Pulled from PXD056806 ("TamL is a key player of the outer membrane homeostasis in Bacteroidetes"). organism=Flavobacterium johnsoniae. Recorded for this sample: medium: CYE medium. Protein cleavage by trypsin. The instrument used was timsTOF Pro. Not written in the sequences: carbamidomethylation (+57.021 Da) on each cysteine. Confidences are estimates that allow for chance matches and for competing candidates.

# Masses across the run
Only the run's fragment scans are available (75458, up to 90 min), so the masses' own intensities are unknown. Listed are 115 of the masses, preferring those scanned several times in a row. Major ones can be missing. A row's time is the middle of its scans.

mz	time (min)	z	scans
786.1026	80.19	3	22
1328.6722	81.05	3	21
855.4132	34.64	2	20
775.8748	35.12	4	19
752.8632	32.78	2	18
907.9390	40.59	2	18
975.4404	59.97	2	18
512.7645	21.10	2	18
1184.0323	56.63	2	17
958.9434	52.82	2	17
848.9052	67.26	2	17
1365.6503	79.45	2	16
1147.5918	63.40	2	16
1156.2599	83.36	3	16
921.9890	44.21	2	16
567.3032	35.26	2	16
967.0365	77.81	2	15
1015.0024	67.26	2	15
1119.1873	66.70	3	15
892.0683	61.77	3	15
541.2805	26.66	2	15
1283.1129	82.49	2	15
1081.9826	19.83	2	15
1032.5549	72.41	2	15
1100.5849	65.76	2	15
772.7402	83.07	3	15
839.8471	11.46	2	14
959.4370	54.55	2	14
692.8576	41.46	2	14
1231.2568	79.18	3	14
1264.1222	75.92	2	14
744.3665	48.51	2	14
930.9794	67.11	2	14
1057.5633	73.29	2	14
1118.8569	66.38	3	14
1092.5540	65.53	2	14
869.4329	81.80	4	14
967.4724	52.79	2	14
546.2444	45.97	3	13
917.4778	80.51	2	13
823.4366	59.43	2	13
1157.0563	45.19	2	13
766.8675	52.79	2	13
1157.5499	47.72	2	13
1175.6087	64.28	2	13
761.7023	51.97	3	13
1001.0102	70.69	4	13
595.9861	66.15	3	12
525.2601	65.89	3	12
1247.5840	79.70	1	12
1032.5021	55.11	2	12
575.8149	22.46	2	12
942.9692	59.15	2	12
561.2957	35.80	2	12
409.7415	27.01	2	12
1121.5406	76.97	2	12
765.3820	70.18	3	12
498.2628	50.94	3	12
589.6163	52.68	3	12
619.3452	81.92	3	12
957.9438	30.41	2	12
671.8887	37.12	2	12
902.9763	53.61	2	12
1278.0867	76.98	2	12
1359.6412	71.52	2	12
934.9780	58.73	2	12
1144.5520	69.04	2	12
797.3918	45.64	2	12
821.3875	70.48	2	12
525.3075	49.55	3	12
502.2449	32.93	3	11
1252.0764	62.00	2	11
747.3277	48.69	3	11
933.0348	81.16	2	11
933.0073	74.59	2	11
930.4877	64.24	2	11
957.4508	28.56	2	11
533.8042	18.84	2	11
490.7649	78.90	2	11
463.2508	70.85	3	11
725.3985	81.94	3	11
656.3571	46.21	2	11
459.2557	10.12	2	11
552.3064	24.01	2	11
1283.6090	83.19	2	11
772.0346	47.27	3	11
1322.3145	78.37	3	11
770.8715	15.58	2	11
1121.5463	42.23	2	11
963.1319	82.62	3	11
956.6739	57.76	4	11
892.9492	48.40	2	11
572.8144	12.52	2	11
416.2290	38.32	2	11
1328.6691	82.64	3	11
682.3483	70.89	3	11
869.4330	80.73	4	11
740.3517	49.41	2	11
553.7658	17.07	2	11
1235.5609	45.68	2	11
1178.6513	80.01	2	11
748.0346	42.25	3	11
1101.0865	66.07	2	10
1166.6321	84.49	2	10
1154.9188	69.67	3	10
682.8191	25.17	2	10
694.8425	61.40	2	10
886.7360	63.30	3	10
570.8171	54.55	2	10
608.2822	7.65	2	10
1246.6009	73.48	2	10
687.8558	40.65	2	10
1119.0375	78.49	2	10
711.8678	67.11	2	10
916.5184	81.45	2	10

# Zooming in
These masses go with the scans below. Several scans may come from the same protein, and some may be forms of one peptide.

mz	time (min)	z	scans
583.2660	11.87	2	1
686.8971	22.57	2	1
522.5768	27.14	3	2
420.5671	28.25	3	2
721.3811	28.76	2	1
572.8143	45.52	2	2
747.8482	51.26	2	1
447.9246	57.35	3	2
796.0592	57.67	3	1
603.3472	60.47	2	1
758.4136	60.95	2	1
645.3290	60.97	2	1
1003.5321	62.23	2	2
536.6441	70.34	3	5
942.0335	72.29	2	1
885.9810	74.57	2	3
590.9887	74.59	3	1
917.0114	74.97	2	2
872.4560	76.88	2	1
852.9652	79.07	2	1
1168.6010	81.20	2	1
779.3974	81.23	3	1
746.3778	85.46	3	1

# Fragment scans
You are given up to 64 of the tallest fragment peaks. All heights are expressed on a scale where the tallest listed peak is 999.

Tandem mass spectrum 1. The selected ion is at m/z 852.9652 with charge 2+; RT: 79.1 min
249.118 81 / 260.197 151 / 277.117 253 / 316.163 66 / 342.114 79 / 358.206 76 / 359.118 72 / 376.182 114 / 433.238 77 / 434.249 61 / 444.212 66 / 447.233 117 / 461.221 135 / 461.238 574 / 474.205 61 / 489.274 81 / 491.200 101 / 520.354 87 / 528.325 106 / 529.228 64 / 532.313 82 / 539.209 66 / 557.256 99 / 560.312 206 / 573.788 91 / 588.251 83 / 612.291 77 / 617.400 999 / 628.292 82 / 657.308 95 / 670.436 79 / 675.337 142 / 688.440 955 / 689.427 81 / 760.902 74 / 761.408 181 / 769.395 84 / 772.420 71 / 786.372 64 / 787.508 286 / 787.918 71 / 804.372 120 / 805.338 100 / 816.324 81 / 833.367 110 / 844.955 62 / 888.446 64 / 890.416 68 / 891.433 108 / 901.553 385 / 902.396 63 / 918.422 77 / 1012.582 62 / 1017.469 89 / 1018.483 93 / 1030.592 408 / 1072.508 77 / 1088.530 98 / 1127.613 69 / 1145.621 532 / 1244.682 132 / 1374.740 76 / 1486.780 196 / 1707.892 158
Interpretation: AIFEVDENVAPFILK
Confidence: 99%
What each peak is: 260.197: y2 | 277.117: int. FE | 316.163: int. APF | 359.118: int. DEN | 461.238: b4 | 489.274: int. IFEV | 520.354: y4 | 532.313: a5 | 560.312: b5 | 617.400: y5 | 675.337: b6 | 688.440: y6 | 760.902: y13 2+ | 786.372: b7-H2O | 787.508: y7 | 804.372: b7 | 901.553: y8 | 918.422: b8 | 1012.582: y9-H2O | 1030.592: y9 | 1088.530: b10 | 1127.613: y10-H2O | 1145.621: y10 | 1244.682: y11

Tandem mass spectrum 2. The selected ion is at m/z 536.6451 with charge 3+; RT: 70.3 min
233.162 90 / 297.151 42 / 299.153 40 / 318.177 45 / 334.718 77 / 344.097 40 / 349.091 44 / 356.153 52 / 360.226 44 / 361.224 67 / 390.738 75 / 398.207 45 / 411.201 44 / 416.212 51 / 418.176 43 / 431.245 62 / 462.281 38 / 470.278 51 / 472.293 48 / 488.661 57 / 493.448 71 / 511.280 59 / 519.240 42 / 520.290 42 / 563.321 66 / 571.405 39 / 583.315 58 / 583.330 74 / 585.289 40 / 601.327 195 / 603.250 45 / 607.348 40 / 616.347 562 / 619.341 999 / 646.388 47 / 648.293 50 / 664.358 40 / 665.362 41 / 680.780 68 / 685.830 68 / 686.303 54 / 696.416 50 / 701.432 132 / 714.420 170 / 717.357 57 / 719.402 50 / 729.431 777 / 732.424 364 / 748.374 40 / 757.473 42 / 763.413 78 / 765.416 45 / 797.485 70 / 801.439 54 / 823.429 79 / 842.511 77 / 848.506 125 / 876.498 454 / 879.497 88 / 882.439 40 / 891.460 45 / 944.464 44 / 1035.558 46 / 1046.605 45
Interpretation: KPVGSFLFLGTTGVGK
Confidence: 90%
What each peak is: 360.226: y4 | 431.245: y9-H2O 2+ | 601.327: y7-H2O | 616.347: b6 | 619.341: y7 | 701.432: a7 | 714.420: y8-H2O | 729.431: b7 | 732.424: y8 | 848.506: a8 | 876.498: b8 | 879.497: y9 | 1046.605: b10

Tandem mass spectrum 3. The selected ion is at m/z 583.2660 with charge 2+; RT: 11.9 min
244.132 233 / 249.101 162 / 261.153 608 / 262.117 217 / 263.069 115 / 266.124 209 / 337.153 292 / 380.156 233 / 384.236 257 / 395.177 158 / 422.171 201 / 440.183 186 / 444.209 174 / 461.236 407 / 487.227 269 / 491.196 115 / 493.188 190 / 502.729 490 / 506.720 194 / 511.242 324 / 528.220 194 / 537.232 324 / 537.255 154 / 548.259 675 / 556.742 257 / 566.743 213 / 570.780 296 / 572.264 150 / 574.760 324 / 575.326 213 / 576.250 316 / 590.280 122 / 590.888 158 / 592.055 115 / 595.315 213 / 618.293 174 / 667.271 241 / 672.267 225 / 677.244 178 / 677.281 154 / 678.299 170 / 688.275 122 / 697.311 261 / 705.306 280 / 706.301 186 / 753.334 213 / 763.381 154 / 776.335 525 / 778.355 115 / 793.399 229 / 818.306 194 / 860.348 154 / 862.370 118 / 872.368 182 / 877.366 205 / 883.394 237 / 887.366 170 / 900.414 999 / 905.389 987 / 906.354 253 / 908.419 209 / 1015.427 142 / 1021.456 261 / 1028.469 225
Interpretation: HQFYEAENK
Confidence: 99%
What each peak is: 244.132: y2-NH3 | 249.101: b2-NH3 | 261.153: y2 | 266.124: b2 | 380.156: b6-NH3 2+ | 395.177: b3-H2O | 422.171: int. FYE-H2O | 440.183: int. FYE | 444.209: y4-NH3 | 461.236: y4 | 548.259: a4 | 572.264: y5-H2O | 574.760: parent-NH3 2+ | 576.250: b4 | 590.280: y5 | 688.275: b5-NH3 | 705.306: b5 | 753.334: y6 | 776.335: b6 | 883.394: y7-NH3 | 887.366: b7-H2O | 900.414: y7 | 905.389: b7 | 1028.469: y8

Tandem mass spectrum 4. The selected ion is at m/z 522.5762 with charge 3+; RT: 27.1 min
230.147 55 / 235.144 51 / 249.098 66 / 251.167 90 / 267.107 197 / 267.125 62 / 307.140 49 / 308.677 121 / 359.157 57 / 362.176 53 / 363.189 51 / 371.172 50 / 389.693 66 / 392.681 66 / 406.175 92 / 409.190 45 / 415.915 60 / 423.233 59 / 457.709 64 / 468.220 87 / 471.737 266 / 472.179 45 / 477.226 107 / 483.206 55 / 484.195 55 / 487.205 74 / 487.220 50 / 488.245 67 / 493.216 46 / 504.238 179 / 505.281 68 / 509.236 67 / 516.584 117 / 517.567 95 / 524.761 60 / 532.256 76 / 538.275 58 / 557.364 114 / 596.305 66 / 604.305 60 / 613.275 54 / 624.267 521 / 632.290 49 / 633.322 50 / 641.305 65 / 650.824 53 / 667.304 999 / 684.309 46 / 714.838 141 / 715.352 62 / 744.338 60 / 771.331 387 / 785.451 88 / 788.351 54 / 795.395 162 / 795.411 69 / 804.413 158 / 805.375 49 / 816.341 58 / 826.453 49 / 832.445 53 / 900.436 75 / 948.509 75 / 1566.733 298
Interpretation: HEIEDFKYEAER
Confidence: 99%
What each peak is: 249.098: b2-H2O | 267.107: b2 | 362.176: b3-H2O | 389.693: y6-NH3 2+ | 471.737: y7 2+ | 487.205: int. EIED | 487.220: y4-NH3 | 504.238: y4 | 509.236: b4 | 516.584: parent-H2O 3+ | 624.267: b5 | 641.305: y10-H2O 2+ | 667.304: y5 | 714.838: y11 2+ | 771.331: b6 | 795.395: y6

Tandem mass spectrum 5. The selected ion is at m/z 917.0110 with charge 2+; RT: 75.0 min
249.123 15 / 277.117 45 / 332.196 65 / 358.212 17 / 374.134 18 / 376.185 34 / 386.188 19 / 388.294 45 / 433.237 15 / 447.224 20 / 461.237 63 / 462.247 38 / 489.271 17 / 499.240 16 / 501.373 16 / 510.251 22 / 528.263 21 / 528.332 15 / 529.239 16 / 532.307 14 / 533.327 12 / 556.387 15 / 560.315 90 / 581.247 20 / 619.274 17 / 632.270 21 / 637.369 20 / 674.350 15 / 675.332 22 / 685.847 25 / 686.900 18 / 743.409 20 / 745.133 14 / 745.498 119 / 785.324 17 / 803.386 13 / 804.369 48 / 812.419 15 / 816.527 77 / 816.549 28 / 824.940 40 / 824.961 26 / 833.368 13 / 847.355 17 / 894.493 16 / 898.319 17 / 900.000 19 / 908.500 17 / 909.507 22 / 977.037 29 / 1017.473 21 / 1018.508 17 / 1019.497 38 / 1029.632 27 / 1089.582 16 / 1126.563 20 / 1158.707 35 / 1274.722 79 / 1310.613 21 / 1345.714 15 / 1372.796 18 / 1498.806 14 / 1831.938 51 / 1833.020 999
Compared with scan 1, the neutral mass is about 128.09 Da heavier. Recurring here: that scan's b4, b5, b6 and b7. Moved by the same mass: scan 1's y2 to 388.294 (y3 here), y5 to 745.498 (y6 here), y6 to 816.527 (y7 here), y8 to 1029.632 (y9 here), y9 to 1158.707 (y10 here).
Interpretation: AIFEVDENVAPFILKK
Confidence: 99%
What each peak is: 332.196: b3 | 358.212: int. PFI | 376.185: int. FEV | 388.294: y3 | 461.237: b4 | 489.271: int. IFEV | 501.373: y4 | 560.315: b5 | 637.369: y11 2+ | 675.332: b6 | 686.900: y12 2+ | 745.498: y6 | 804.369: b7 | 816.527: y7 | 824.961: y14 2+ | 908.500: parent-NH3 2+ | 1017.473: b9 | 1029.632: y9 | 1158.707: y10 | 1372.796: y12 | 1833.020: parent

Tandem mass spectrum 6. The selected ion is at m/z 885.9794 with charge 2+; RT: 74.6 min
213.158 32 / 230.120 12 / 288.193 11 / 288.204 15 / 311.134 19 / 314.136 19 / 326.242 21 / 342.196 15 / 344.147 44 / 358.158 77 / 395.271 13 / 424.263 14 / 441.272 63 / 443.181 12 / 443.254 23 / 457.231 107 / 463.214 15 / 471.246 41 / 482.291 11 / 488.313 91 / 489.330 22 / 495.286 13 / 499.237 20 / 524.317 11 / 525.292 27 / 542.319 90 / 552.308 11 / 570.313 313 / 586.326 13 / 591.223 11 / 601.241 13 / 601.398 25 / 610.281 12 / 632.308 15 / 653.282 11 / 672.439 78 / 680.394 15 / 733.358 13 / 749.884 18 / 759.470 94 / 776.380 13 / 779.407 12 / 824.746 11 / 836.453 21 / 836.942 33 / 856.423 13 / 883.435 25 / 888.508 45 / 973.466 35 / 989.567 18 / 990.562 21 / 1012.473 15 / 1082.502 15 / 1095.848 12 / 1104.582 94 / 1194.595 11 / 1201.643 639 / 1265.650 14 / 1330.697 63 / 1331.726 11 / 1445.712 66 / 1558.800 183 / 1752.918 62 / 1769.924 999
Interpretation: VLIDEPDTESAISILR
Confidence: 99%
What each peak is: 213.158: b2 | 288.204: y2 | 314.136: int. PDT | 326.242: b3 | 358.158: int. IDE | 441.272: b4 | 471.246: int. LIDE | 488.313: y4 | 495.286: y9 2+ | 542.319: a5 | 552.308: b5-H2O | 570.313: b5 | 601.398: y5 | 672.439: y6 | 759.470: y7 | 836.453: y15 2+ | 883.435: b8 | 888.508: y8 | 989.567: y9 | 990.562: y9 isotope | 1012.473: b9 | 1104.582: y10 | 1201.643: y11 | 1265.650: b12-H2O | 1330.697: y12 | 1445.712: y13 | 1558.800: y14

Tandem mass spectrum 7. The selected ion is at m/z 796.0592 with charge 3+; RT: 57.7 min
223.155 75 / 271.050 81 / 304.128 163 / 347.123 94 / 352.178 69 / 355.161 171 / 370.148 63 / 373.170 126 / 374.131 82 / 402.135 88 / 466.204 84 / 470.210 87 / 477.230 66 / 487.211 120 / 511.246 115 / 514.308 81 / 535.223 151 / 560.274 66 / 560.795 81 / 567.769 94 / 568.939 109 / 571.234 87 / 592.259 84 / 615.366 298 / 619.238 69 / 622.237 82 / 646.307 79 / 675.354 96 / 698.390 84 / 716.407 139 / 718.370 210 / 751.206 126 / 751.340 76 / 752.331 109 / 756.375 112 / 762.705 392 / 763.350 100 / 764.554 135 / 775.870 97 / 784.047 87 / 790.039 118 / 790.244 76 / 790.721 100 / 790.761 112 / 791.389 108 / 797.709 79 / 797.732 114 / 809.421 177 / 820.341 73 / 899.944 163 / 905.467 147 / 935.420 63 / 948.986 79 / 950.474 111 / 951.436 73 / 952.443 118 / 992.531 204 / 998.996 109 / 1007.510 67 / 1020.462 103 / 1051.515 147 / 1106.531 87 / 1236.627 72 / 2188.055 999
Interpretation: TPSSNTYSISIDEFQTTKPNR
Confidence: 99%
What each peak is: 355.161: b4-H2O | 373.170: b4 | 487.211: b5 | 514.308: y4 | 560.795: y9 2+ | 571.234: b6-NH3 | 615.366: y5 | 698.390: y6-H2O | 716.407: y6 | 718.370: y12 2+ | 751.340: b7 | 790.039: parent-H2O 3+ | 809.421: y14-H2O 2+ | 820.341: b8-H2O | 899.944: y15 2+ | 950.474: y16 2+ | 951.436: b9 | 998.996: y17-NH3 2+ | 1007.510: y17 2+ | 1020.462: b10-H2O | 1106.531: b20 2+ | 2188.055: y19

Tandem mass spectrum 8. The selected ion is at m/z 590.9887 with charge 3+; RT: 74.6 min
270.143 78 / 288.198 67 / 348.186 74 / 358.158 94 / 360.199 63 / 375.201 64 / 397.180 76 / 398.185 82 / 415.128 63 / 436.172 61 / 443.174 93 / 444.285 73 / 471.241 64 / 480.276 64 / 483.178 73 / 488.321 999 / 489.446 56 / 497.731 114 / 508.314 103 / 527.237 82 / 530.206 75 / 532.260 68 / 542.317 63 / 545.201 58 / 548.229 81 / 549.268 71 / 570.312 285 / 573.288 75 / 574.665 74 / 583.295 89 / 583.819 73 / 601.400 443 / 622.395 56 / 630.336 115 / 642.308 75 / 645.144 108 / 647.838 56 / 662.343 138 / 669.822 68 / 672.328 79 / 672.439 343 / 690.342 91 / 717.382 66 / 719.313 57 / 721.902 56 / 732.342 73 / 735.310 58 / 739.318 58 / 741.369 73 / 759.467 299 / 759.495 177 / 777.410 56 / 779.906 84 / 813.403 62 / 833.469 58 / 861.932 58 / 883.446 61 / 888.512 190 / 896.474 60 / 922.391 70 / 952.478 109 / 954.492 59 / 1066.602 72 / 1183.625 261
The same neutral mass as scan 6, in a different charge state and at about the same time. The peaks in common include that scan's b5, b8, y2, y4, y5, y6, y7 and y8.
Interpretation: VLIDEPDTESAISILR
Confidence: 99%
What each peak is: 288.198: y2 | 358.158: int. IDE | 443.174: int. EPDT | 471.241: int. LIDE | 488.321: y4 | 530.206: int. PDTES | 542.317: a5 | 570.312: b5 | 601.400: y5 | 672.439: y6 | 759.467: y7 | 779.906: y14 2+ | 883.446: b8 | 888.512: y8 | 1183.625: y11-H2O

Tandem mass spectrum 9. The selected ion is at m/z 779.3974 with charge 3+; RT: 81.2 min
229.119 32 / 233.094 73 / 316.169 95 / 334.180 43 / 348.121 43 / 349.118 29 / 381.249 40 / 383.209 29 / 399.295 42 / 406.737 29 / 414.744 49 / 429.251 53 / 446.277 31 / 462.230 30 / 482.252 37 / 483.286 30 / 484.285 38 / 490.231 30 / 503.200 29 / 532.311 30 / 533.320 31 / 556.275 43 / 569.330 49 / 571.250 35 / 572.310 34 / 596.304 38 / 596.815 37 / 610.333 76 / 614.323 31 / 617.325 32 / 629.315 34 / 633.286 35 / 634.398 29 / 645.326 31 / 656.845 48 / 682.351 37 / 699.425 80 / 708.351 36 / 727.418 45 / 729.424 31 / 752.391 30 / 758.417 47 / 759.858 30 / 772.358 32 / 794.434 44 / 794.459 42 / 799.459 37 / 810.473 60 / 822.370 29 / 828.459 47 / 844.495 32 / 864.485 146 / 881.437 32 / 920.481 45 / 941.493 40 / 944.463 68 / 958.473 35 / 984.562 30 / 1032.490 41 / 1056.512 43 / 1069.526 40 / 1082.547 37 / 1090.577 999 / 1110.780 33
Interpretation: MLALQGITMDATPEAIAYLADK
Confidence: 90%
What each peak is: 233.094: int. TM | 316.169: b3 | 348.121: int. TMD | 429.251: b4 | 614.323: b6 | 645.326: int. PEAIAY | 699.425: a7 | 727.418: b7 | 828.459: b8 | 864.485: y8 | 881.437: y17-H2O 2+ | 941.493: b9-H2O | 1056.512: b10-H2O | 1090.577: y10

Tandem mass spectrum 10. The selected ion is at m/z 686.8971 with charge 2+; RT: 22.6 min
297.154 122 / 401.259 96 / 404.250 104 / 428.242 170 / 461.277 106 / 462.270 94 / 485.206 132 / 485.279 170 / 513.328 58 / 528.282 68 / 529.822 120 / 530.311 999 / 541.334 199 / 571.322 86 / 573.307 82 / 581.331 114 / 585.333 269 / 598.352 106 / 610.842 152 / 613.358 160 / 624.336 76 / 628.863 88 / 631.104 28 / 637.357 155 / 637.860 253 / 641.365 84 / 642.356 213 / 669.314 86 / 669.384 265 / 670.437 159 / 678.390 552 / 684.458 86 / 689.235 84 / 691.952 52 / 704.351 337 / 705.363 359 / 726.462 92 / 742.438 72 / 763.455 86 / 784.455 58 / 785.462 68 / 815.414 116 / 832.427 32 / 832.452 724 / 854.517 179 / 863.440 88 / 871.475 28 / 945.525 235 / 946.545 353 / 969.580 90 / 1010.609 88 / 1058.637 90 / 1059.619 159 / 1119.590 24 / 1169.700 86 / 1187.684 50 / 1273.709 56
Interpretation: VSQILKDQGVTGK
Confidence: 99%
What each peak is: 297.154: b3-H2O | 404.250: y4 | 428.242: b4 | 461.277: y5 | 485.279: b9 2+ | 529.822: y10 2+ | 541.334: b5 | 571.322: y6-H2O | 585.333: b11 2+ | 637.357: y12 2+ | 678.390: parent-NH3 2+ | 704.351: y7 | 784.455: b7 | 815.414: y8-NH3 | 832.452: y8 | 945.525: y9 | 1058.637: y10 | 1273.709: y12

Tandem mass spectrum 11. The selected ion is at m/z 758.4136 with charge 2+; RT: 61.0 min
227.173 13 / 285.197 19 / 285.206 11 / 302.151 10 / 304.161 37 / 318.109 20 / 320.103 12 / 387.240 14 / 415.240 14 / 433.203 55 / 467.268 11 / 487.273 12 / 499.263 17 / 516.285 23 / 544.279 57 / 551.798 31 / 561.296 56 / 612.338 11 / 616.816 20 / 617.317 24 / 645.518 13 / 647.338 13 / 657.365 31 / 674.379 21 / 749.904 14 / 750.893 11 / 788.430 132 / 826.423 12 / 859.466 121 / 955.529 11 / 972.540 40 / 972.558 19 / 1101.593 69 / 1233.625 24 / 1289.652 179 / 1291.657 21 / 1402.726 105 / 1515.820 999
Interpretation: ILGMELANLKEER
Confidence: 99%
What each peak is: 227.173: b2 | 302.151: int. LGM | 304.161: y2 | 318.109: int. GME | 387.240: a4 | 415.240: b4 | 433.203: y3 | 516.285: a5 | 544.279: b5 | 561.296: y4 | 616.816: y10 2+ | 617.317: y10 2+ isotope | 657.365: b6 | 674.379: y5 | 749.904: parent-NH3 2+ | 788.430: y6 | 859.466: y7 | 955.529: b9 | 972.540: y8 | 1101.593: y9 | 1289.652: y11 | 1402.726: y12 | 1515.820: parent

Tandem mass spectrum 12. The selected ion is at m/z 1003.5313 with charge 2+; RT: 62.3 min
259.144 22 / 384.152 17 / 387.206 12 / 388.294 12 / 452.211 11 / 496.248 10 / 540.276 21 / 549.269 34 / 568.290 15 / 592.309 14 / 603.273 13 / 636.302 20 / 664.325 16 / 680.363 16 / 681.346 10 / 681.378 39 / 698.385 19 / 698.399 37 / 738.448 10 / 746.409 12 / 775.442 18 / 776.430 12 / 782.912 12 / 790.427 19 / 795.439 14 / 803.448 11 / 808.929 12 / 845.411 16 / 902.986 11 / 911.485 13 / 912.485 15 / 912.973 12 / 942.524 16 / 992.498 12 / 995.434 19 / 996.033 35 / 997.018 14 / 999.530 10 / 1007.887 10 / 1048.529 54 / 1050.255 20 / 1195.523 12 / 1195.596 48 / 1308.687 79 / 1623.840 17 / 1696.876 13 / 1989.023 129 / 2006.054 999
Interpretation: AIQASNILFGNSTADDLKK
Confidence: 90%
What each peak is: 388.294: y3 | 496.248: y9 2+ | 680.363: b7-H2O | 681.346: b7-NH3 | 698.385: b7 | 790.427: y7 | 911.485: y17 2+ | 1048.529: y10 | 1195.596: y11 | 1308.687: y12 | 2006.054: parent

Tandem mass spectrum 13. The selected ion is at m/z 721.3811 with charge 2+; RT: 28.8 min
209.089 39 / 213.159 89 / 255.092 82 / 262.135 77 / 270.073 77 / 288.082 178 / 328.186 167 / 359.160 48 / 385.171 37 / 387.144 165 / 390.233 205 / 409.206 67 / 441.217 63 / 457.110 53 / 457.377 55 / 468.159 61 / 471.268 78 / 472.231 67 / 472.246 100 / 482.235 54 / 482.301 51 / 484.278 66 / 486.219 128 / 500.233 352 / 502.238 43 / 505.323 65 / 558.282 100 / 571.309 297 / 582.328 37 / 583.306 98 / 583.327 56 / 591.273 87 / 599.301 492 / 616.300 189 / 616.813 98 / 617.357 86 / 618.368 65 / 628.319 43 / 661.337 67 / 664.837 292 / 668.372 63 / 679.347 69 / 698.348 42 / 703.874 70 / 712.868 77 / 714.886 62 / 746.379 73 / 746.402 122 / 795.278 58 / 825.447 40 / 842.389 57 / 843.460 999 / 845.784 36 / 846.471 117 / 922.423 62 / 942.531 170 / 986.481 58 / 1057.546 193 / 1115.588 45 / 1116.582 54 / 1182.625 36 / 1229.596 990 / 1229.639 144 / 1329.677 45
Interpretation: IVDGDVPENLKDK
Confidence: 99%
What each peak is: 213.159: b2 | 262.135: y2 | 288.082: int. DGD | 328.186: b3 | 390.233: y3 | 500.233: b5 | 571.309: a6 | 599.301: b6 | 617.357: y5 | 664.837: y12 2+ | 712.868: parent-NH3 2+ | 746.402: y6 | 825.447: y7-H2O | 843.460: y7 | 942.531: y8 | 1057.546: y9 | 1229.596: y11

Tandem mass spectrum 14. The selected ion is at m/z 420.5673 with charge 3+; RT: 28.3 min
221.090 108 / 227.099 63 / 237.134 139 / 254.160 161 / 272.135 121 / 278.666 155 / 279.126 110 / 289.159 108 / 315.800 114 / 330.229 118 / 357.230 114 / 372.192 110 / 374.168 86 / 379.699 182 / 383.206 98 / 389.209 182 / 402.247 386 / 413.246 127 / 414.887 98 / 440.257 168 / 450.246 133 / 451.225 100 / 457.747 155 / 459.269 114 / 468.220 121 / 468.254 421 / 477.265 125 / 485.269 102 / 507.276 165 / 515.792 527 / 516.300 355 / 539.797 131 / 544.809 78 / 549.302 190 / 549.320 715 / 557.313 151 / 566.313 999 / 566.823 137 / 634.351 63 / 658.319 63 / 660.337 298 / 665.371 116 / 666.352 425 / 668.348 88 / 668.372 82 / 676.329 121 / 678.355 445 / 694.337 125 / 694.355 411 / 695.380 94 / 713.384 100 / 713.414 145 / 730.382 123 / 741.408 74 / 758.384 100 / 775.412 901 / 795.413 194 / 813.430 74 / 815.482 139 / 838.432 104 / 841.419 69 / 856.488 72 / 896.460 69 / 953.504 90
Interpretation: QTVRPEFINR
Confidence: 99%
What each peak is: 254.160: int. RP | 272.135: y2-NH3 | 289.159: y2 | 374.168: int. PEF | 379.699: y6-NH3 2+ | 383.206: int. RPE | 402.247: y3 | 414.887: parent-NH3 3+ | 457.747: y7-NH3 2+ | 468.254: b4-NH3 | 477.265: b8-H2O 2+ | 507.276: y8-NH3 2+ | 515.792: y8 2+ | 549.320: y4 | 557.313: y9-H2O 2+ | 566.313: y9 2+ | 660.337: y5-H2O | 678.355: y5 | 694.355: b6-NH3 | 758.384: y6-NH3 | 775.412: y6 | 841.419: b7-NH3 | 953.504: b8-H2O

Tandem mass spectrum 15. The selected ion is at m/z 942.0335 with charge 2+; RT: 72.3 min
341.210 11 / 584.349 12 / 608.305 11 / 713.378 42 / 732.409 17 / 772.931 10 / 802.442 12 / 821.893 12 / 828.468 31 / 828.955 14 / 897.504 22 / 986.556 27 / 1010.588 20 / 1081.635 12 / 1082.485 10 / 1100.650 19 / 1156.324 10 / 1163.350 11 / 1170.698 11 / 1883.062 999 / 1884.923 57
Interpretation: VQIKDEAIIAAVELSQR
Confidence: 90%
What each peak is: 584.349: b5 | 713.378: b6 | 802.442: y7 | 828.468: y15 2+ | 897.504: b8 | 986.556: y9 | 1010.588: b9 | 1081.635: b10 | 1170.698: y11 | 1883.062: parent

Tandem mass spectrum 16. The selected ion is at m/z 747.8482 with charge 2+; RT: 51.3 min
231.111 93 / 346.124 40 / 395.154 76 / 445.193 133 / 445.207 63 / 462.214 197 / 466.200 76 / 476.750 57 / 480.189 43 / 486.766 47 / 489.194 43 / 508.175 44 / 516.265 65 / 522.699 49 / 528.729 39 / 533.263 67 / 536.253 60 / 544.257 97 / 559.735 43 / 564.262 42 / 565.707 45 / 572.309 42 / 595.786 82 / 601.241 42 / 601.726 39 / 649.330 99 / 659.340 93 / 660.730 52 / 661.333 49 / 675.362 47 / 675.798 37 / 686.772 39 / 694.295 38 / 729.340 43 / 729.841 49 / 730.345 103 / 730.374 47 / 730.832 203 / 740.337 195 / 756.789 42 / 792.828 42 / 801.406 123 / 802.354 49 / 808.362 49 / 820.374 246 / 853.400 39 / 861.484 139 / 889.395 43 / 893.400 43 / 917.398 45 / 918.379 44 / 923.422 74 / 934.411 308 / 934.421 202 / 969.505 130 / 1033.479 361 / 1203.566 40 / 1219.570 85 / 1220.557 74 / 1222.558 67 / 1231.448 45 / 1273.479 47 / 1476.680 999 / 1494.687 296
Interpretation: QFWVNATDADAEK
Confidence: 99%
What each peak is: 445.193: b3-NH3 | 462.214: b3 | 533.263: y5 | 544.257: b4-NH3 | 729.340: b6-NH3 | 802.354: y8-H2O | 820.374: y8 | 917.398: y9-NH3 | 934.411: y9 | 1033.479: b9 | 1219.570: y11 | 1494.687: parent

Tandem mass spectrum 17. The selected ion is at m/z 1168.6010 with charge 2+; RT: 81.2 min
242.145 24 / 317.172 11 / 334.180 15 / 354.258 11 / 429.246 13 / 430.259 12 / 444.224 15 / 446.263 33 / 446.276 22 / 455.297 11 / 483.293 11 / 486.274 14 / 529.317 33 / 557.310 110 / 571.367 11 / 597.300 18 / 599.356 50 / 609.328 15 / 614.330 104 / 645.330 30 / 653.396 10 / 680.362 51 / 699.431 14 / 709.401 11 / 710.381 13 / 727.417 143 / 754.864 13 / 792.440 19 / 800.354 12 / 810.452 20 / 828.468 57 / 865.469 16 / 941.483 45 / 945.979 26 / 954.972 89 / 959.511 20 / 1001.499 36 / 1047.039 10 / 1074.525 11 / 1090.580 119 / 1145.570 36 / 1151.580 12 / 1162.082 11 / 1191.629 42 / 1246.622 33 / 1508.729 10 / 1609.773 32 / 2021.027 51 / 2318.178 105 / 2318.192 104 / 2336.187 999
Same neutral mass as scan 9, in a different charge state and at about the same time. Recurring here: scan 9's b4, b6, b7, b8 and y10.
Interpretation: MLALQGITMDATPEAIAYLADK
Confidence: 99%
What each peak is: 429.246: b4 | 446.263: y4 | 529.317: a5 | 557.310: b5 | 597.300: b6-NH3 | 609.328: y5 | 614.330: b6 | 680.362: y6 | 709.401: b7-H2O | 710.381: b7-NH3 | 727.417: b7 | 754.864: y14 2+ | 810.452: b8-H2O | 828.468: b8 | 941.483: b9-H2O | 945.979: y18-NH3 2+ | 959.511: b9 | 1074.525: b10 | 1090.580: y10 | 1145.570: b11 | 1191.629: y11 | 1246.622: b12 | 1508.729: y14 | 1609.773: y15 | 2021.027: y19 | 2336.187: parent

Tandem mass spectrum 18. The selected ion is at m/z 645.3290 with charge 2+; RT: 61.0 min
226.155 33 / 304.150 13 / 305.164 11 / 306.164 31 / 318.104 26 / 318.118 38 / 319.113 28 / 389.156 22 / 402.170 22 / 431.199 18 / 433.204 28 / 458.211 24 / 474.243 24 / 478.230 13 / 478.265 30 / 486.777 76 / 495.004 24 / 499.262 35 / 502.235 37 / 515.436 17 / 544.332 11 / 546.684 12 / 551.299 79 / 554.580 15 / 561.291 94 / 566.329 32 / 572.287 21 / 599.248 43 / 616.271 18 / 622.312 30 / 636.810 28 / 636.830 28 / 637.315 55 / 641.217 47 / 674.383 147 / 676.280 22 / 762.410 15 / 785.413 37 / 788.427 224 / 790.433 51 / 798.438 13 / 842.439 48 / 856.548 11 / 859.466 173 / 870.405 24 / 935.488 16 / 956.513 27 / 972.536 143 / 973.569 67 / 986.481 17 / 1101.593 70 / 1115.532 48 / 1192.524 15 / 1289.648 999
Against scan 11, the neutral mass is about 226.17 Da lighter. Recurring here: that scan's y3, y4, y5, y6, y7, y8 and y9. Moved by the same mass: that scan's b5 to 318.118 (b3 here), b6 to 431.199 (b4 here).
Interpretation: GMELANLKEER
Confidence: 99%
What each peak is: 318.118: b3 | 431.199: b4 | 433.204: y3 | 478.265: y8-NH3 2+ | 486.777: y8 2+ | 502.235: b5 | 551.299: y9 2+ | 561.291: y4 | 599.248: b6-NH3 | 616.271: b6 | 636.810: parent-NH3 2+ | 674.383: y5 | 788.427: y6 | 842.439: y7-NH3 | 859.466: y7 | 972.536: y8 | 986.481: b9 | 1101.593: y9 | 1115.532: b10 | 1289.648: parent

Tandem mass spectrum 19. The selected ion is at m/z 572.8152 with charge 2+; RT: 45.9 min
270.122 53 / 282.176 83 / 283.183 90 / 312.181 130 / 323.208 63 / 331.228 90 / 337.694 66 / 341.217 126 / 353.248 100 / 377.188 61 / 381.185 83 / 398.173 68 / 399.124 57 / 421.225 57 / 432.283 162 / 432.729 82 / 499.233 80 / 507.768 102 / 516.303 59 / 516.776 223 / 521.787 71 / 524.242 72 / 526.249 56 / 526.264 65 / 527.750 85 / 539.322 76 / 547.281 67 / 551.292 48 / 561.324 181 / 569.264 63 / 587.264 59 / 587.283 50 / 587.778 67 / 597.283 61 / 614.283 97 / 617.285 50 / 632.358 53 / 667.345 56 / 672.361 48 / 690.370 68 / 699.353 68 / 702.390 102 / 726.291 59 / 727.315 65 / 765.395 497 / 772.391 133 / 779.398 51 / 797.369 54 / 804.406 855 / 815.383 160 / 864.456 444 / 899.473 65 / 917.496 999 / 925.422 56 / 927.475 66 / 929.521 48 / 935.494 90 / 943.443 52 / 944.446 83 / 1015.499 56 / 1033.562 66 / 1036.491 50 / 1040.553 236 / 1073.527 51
Interpretation: NLLNEETLAK
Confidence: 99%
What each peak is: 323.208: b3-H2O | 331.228: y3 | 341.217: b3 | 432.283: y4 | 561.324: y5 | 672.361: y6-H2O | 690.370: y6 | 797.369: b7-NH3 | 804.406: y7 | 899.473: y8-H2O | 917.496: y8 | 927.475: b8

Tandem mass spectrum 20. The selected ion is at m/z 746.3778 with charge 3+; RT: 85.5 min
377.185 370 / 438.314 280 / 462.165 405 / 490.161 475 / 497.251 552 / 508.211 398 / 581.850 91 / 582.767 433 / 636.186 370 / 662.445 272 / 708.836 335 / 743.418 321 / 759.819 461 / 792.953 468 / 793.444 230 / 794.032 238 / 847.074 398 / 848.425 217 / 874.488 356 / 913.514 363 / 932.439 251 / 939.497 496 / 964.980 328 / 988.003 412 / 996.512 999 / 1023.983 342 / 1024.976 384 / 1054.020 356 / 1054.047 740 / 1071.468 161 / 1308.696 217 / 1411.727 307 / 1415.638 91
Interpretation: MNDEYVSIEHLILAIFDSK
Confidence: 90%
What each peak is: 462.165: a4 | 490.161: b4 | 743.418: y13 2+ | 792.953: y14 2+ | 793.444: y7 | 874.488: y15 2+ | 988.003: y17-NH3 2+ | 996.512: y17 2+

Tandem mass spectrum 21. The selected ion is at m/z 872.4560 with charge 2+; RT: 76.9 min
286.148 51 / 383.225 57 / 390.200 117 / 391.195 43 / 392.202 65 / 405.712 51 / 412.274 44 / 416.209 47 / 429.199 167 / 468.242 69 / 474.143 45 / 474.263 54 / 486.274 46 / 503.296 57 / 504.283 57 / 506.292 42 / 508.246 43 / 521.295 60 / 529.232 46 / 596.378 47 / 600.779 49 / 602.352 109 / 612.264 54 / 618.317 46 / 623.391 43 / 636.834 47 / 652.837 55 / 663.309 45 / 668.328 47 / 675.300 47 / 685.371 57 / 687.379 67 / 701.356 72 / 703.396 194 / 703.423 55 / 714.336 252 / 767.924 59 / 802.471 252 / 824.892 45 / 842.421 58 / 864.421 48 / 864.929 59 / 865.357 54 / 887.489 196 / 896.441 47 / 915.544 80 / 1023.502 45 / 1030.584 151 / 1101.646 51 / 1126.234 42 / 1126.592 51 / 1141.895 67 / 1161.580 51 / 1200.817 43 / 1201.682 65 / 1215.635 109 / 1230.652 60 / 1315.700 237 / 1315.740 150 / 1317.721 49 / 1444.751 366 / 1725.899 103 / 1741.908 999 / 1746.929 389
Interpretation: ADLEN[Deamidated]GLDIVTVLNEK
Confidence: 90%
What each peak is: 390.200: y3 | 429.199: b4 | 602.352: y5 | 703.396: y6 | 714.336: b7 | 802.471: y7 | 915.544: y8 | 1023.502: b10-H2O | 1030.584: y9 | 1315.700: y12 | 1444.751: y13

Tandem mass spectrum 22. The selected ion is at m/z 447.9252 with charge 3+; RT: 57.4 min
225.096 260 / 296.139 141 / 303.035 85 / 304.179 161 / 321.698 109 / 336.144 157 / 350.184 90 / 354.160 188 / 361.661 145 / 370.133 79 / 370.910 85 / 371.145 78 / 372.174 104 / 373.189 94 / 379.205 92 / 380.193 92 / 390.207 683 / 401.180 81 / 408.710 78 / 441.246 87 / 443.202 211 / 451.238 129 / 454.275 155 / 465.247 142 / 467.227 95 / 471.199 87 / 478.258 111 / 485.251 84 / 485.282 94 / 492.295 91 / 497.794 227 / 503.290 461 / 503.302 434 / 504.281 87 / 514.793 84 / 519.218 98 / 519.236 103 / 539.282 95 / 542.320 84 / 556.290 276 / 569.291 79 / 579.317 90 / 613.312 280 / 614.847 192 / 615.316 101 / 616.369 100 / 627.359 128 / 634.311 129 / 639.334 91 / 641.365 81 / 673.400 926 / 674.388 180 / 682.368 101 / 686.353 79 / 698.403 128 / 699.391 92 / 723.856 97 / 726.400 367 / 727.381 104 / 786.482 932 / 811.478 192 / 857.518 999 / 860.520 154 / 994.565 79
Interpretation: IFSHALGLINTR
Confidence: 99%
What each peak is: 225.096: int. SH | 373.189: y3-NH3 | 390.207: y3 | 443.202: int. FSHA | 485.251: b4 | 485.282: y4-H2O | 497.794: y9 2+ | 503.290: y4 | 556.290: b5 | 614.847: y11 2+ | 616.369: y5 | 673.400: y6 | 698.403: a7 | 726.400: b7 | 786.482: y7 | 857.518: y8 | 994.565: y9

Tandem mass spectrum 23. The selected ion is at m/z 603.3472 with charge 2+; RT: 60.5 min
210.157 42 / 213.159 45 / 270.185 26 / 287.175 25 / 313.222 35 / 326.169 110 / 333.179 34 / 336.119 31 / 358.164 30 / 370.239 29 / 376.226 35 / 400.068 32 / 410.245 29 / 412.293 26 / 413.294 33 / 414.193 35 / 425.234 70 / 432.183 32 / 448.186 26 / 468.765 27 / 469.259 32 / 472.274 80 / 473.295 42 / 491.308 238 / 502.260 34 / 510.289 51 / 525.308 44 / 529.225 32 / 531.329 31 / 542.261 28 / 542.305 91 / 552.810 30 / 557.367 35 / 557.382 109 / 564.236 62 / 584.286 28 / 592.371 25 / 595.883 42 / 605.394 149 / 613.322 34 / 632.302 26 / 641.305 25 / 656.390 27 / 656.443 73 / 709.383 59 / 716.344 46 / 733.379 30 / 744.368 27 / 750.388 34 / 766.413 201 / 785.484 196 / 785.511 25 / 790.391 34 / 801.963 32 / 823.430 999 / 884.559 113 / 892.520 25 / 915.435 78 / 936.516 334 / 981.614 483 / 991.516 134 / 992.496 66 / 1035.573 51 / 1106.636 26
Interpretation: VAVLGGSGSFAIK
Confidence: 99%
What each peak is: 270.185: b3 | 313.222: y3-H2O | 468.765: y10 2+ | 709.383: y7 | 766.413: y8 | 823.430: y9 | 936.516: y10 | 1035.573: y11 | 1106.636: y12

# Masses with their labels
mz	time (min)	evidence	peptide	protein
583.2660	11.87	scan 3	HQFYEAENK	GTP cyclohydrolase 1 type 2 homolog (A5FNE9)
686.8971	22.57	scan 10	VSQILKDQGVTGK	clpB
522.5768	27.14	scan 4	HEIEDFKYEAER	clpB
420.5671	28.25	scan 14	QTVRPEFINR	clpB
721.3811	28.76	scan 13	IVDGDVPENLKDK	clpB
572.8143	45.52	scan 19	NLLNEETLAK	tyrS
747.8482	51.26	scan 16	QFWVNATDADAEK	tyrS
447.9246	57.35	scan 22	IFSHALGLINTR	GTP cyclohydrolase 1 type 2 homolog (A5FNE9)
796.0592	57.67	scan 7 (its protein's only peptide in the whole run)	TPSSNTYSISIDEFQTTKPNR	Kelch repeat-containing protein (A5FII9) (rests on one peptide)
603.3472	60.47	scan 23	VAVLGGSGSFAIK	GTP cyclohydrolase 1 type 2 homolog (A5FNE9)
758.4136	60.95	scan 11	ILGMELANLKEER	clpB
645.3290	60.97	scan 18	GMELANLKEER	clpB
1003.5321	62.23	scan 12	AIQASNILFGNSTADDLKK	tyrS
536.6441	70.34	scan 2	KPVGSFLFLGTTGVGK	clpB
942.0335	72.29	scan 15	VQIKDEAIIAAVELSQR	clpB
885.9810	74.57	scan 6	VLIDEPDTESAISILR	clpB
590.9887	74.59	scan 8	VLIDEPDTESAISILR	clpB
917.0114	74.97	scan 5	AIFEVDENVAPFILKK	clpB
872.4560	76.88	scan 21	ADLEN[Deamidated]GLDIVTVLNEK	tyrS
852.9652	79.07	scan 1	AIFEVDENVAPFILK	clpB
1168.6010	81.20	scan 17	MLALQGITMDATPEAIAYLADK	clpB
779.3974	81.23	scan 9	MLALQGITMDATPEAIAYLADK	clpB
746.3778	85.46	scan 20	MNDEYVSIEHLILAIFDSK	clpB

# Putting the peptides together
- Scans 1, 2, 4, 5, 6, 8, 9, 10, 11, 13, 14, 15, 17, 18 and 20: 13 peptides of Chaperone protein ClpB (clpB, A5FED1). These scans cover residues 37-52, 99-117, 120-132, 221-233, 334-349, 361-377, 438-450, 472-483, 594-609, 751-760 and 789-810 of its 867 residues.
- Scans 3, 22 and 23: 3 peptides of GTP cyclohydrolase 1 type 2 homolog (Fjoh_0233, A5FNE9). These scans cover residues 112-123, 281-293 and 311-319 of its 364 residues.
- Scans 12, 16, 19 and 21: 4 peptides of Tyrosine--tRNA ligase (tyrS, A5FMI1). These scans cover residues 86-95, 257-269, 319-337 and 358-373 of its 431 residues.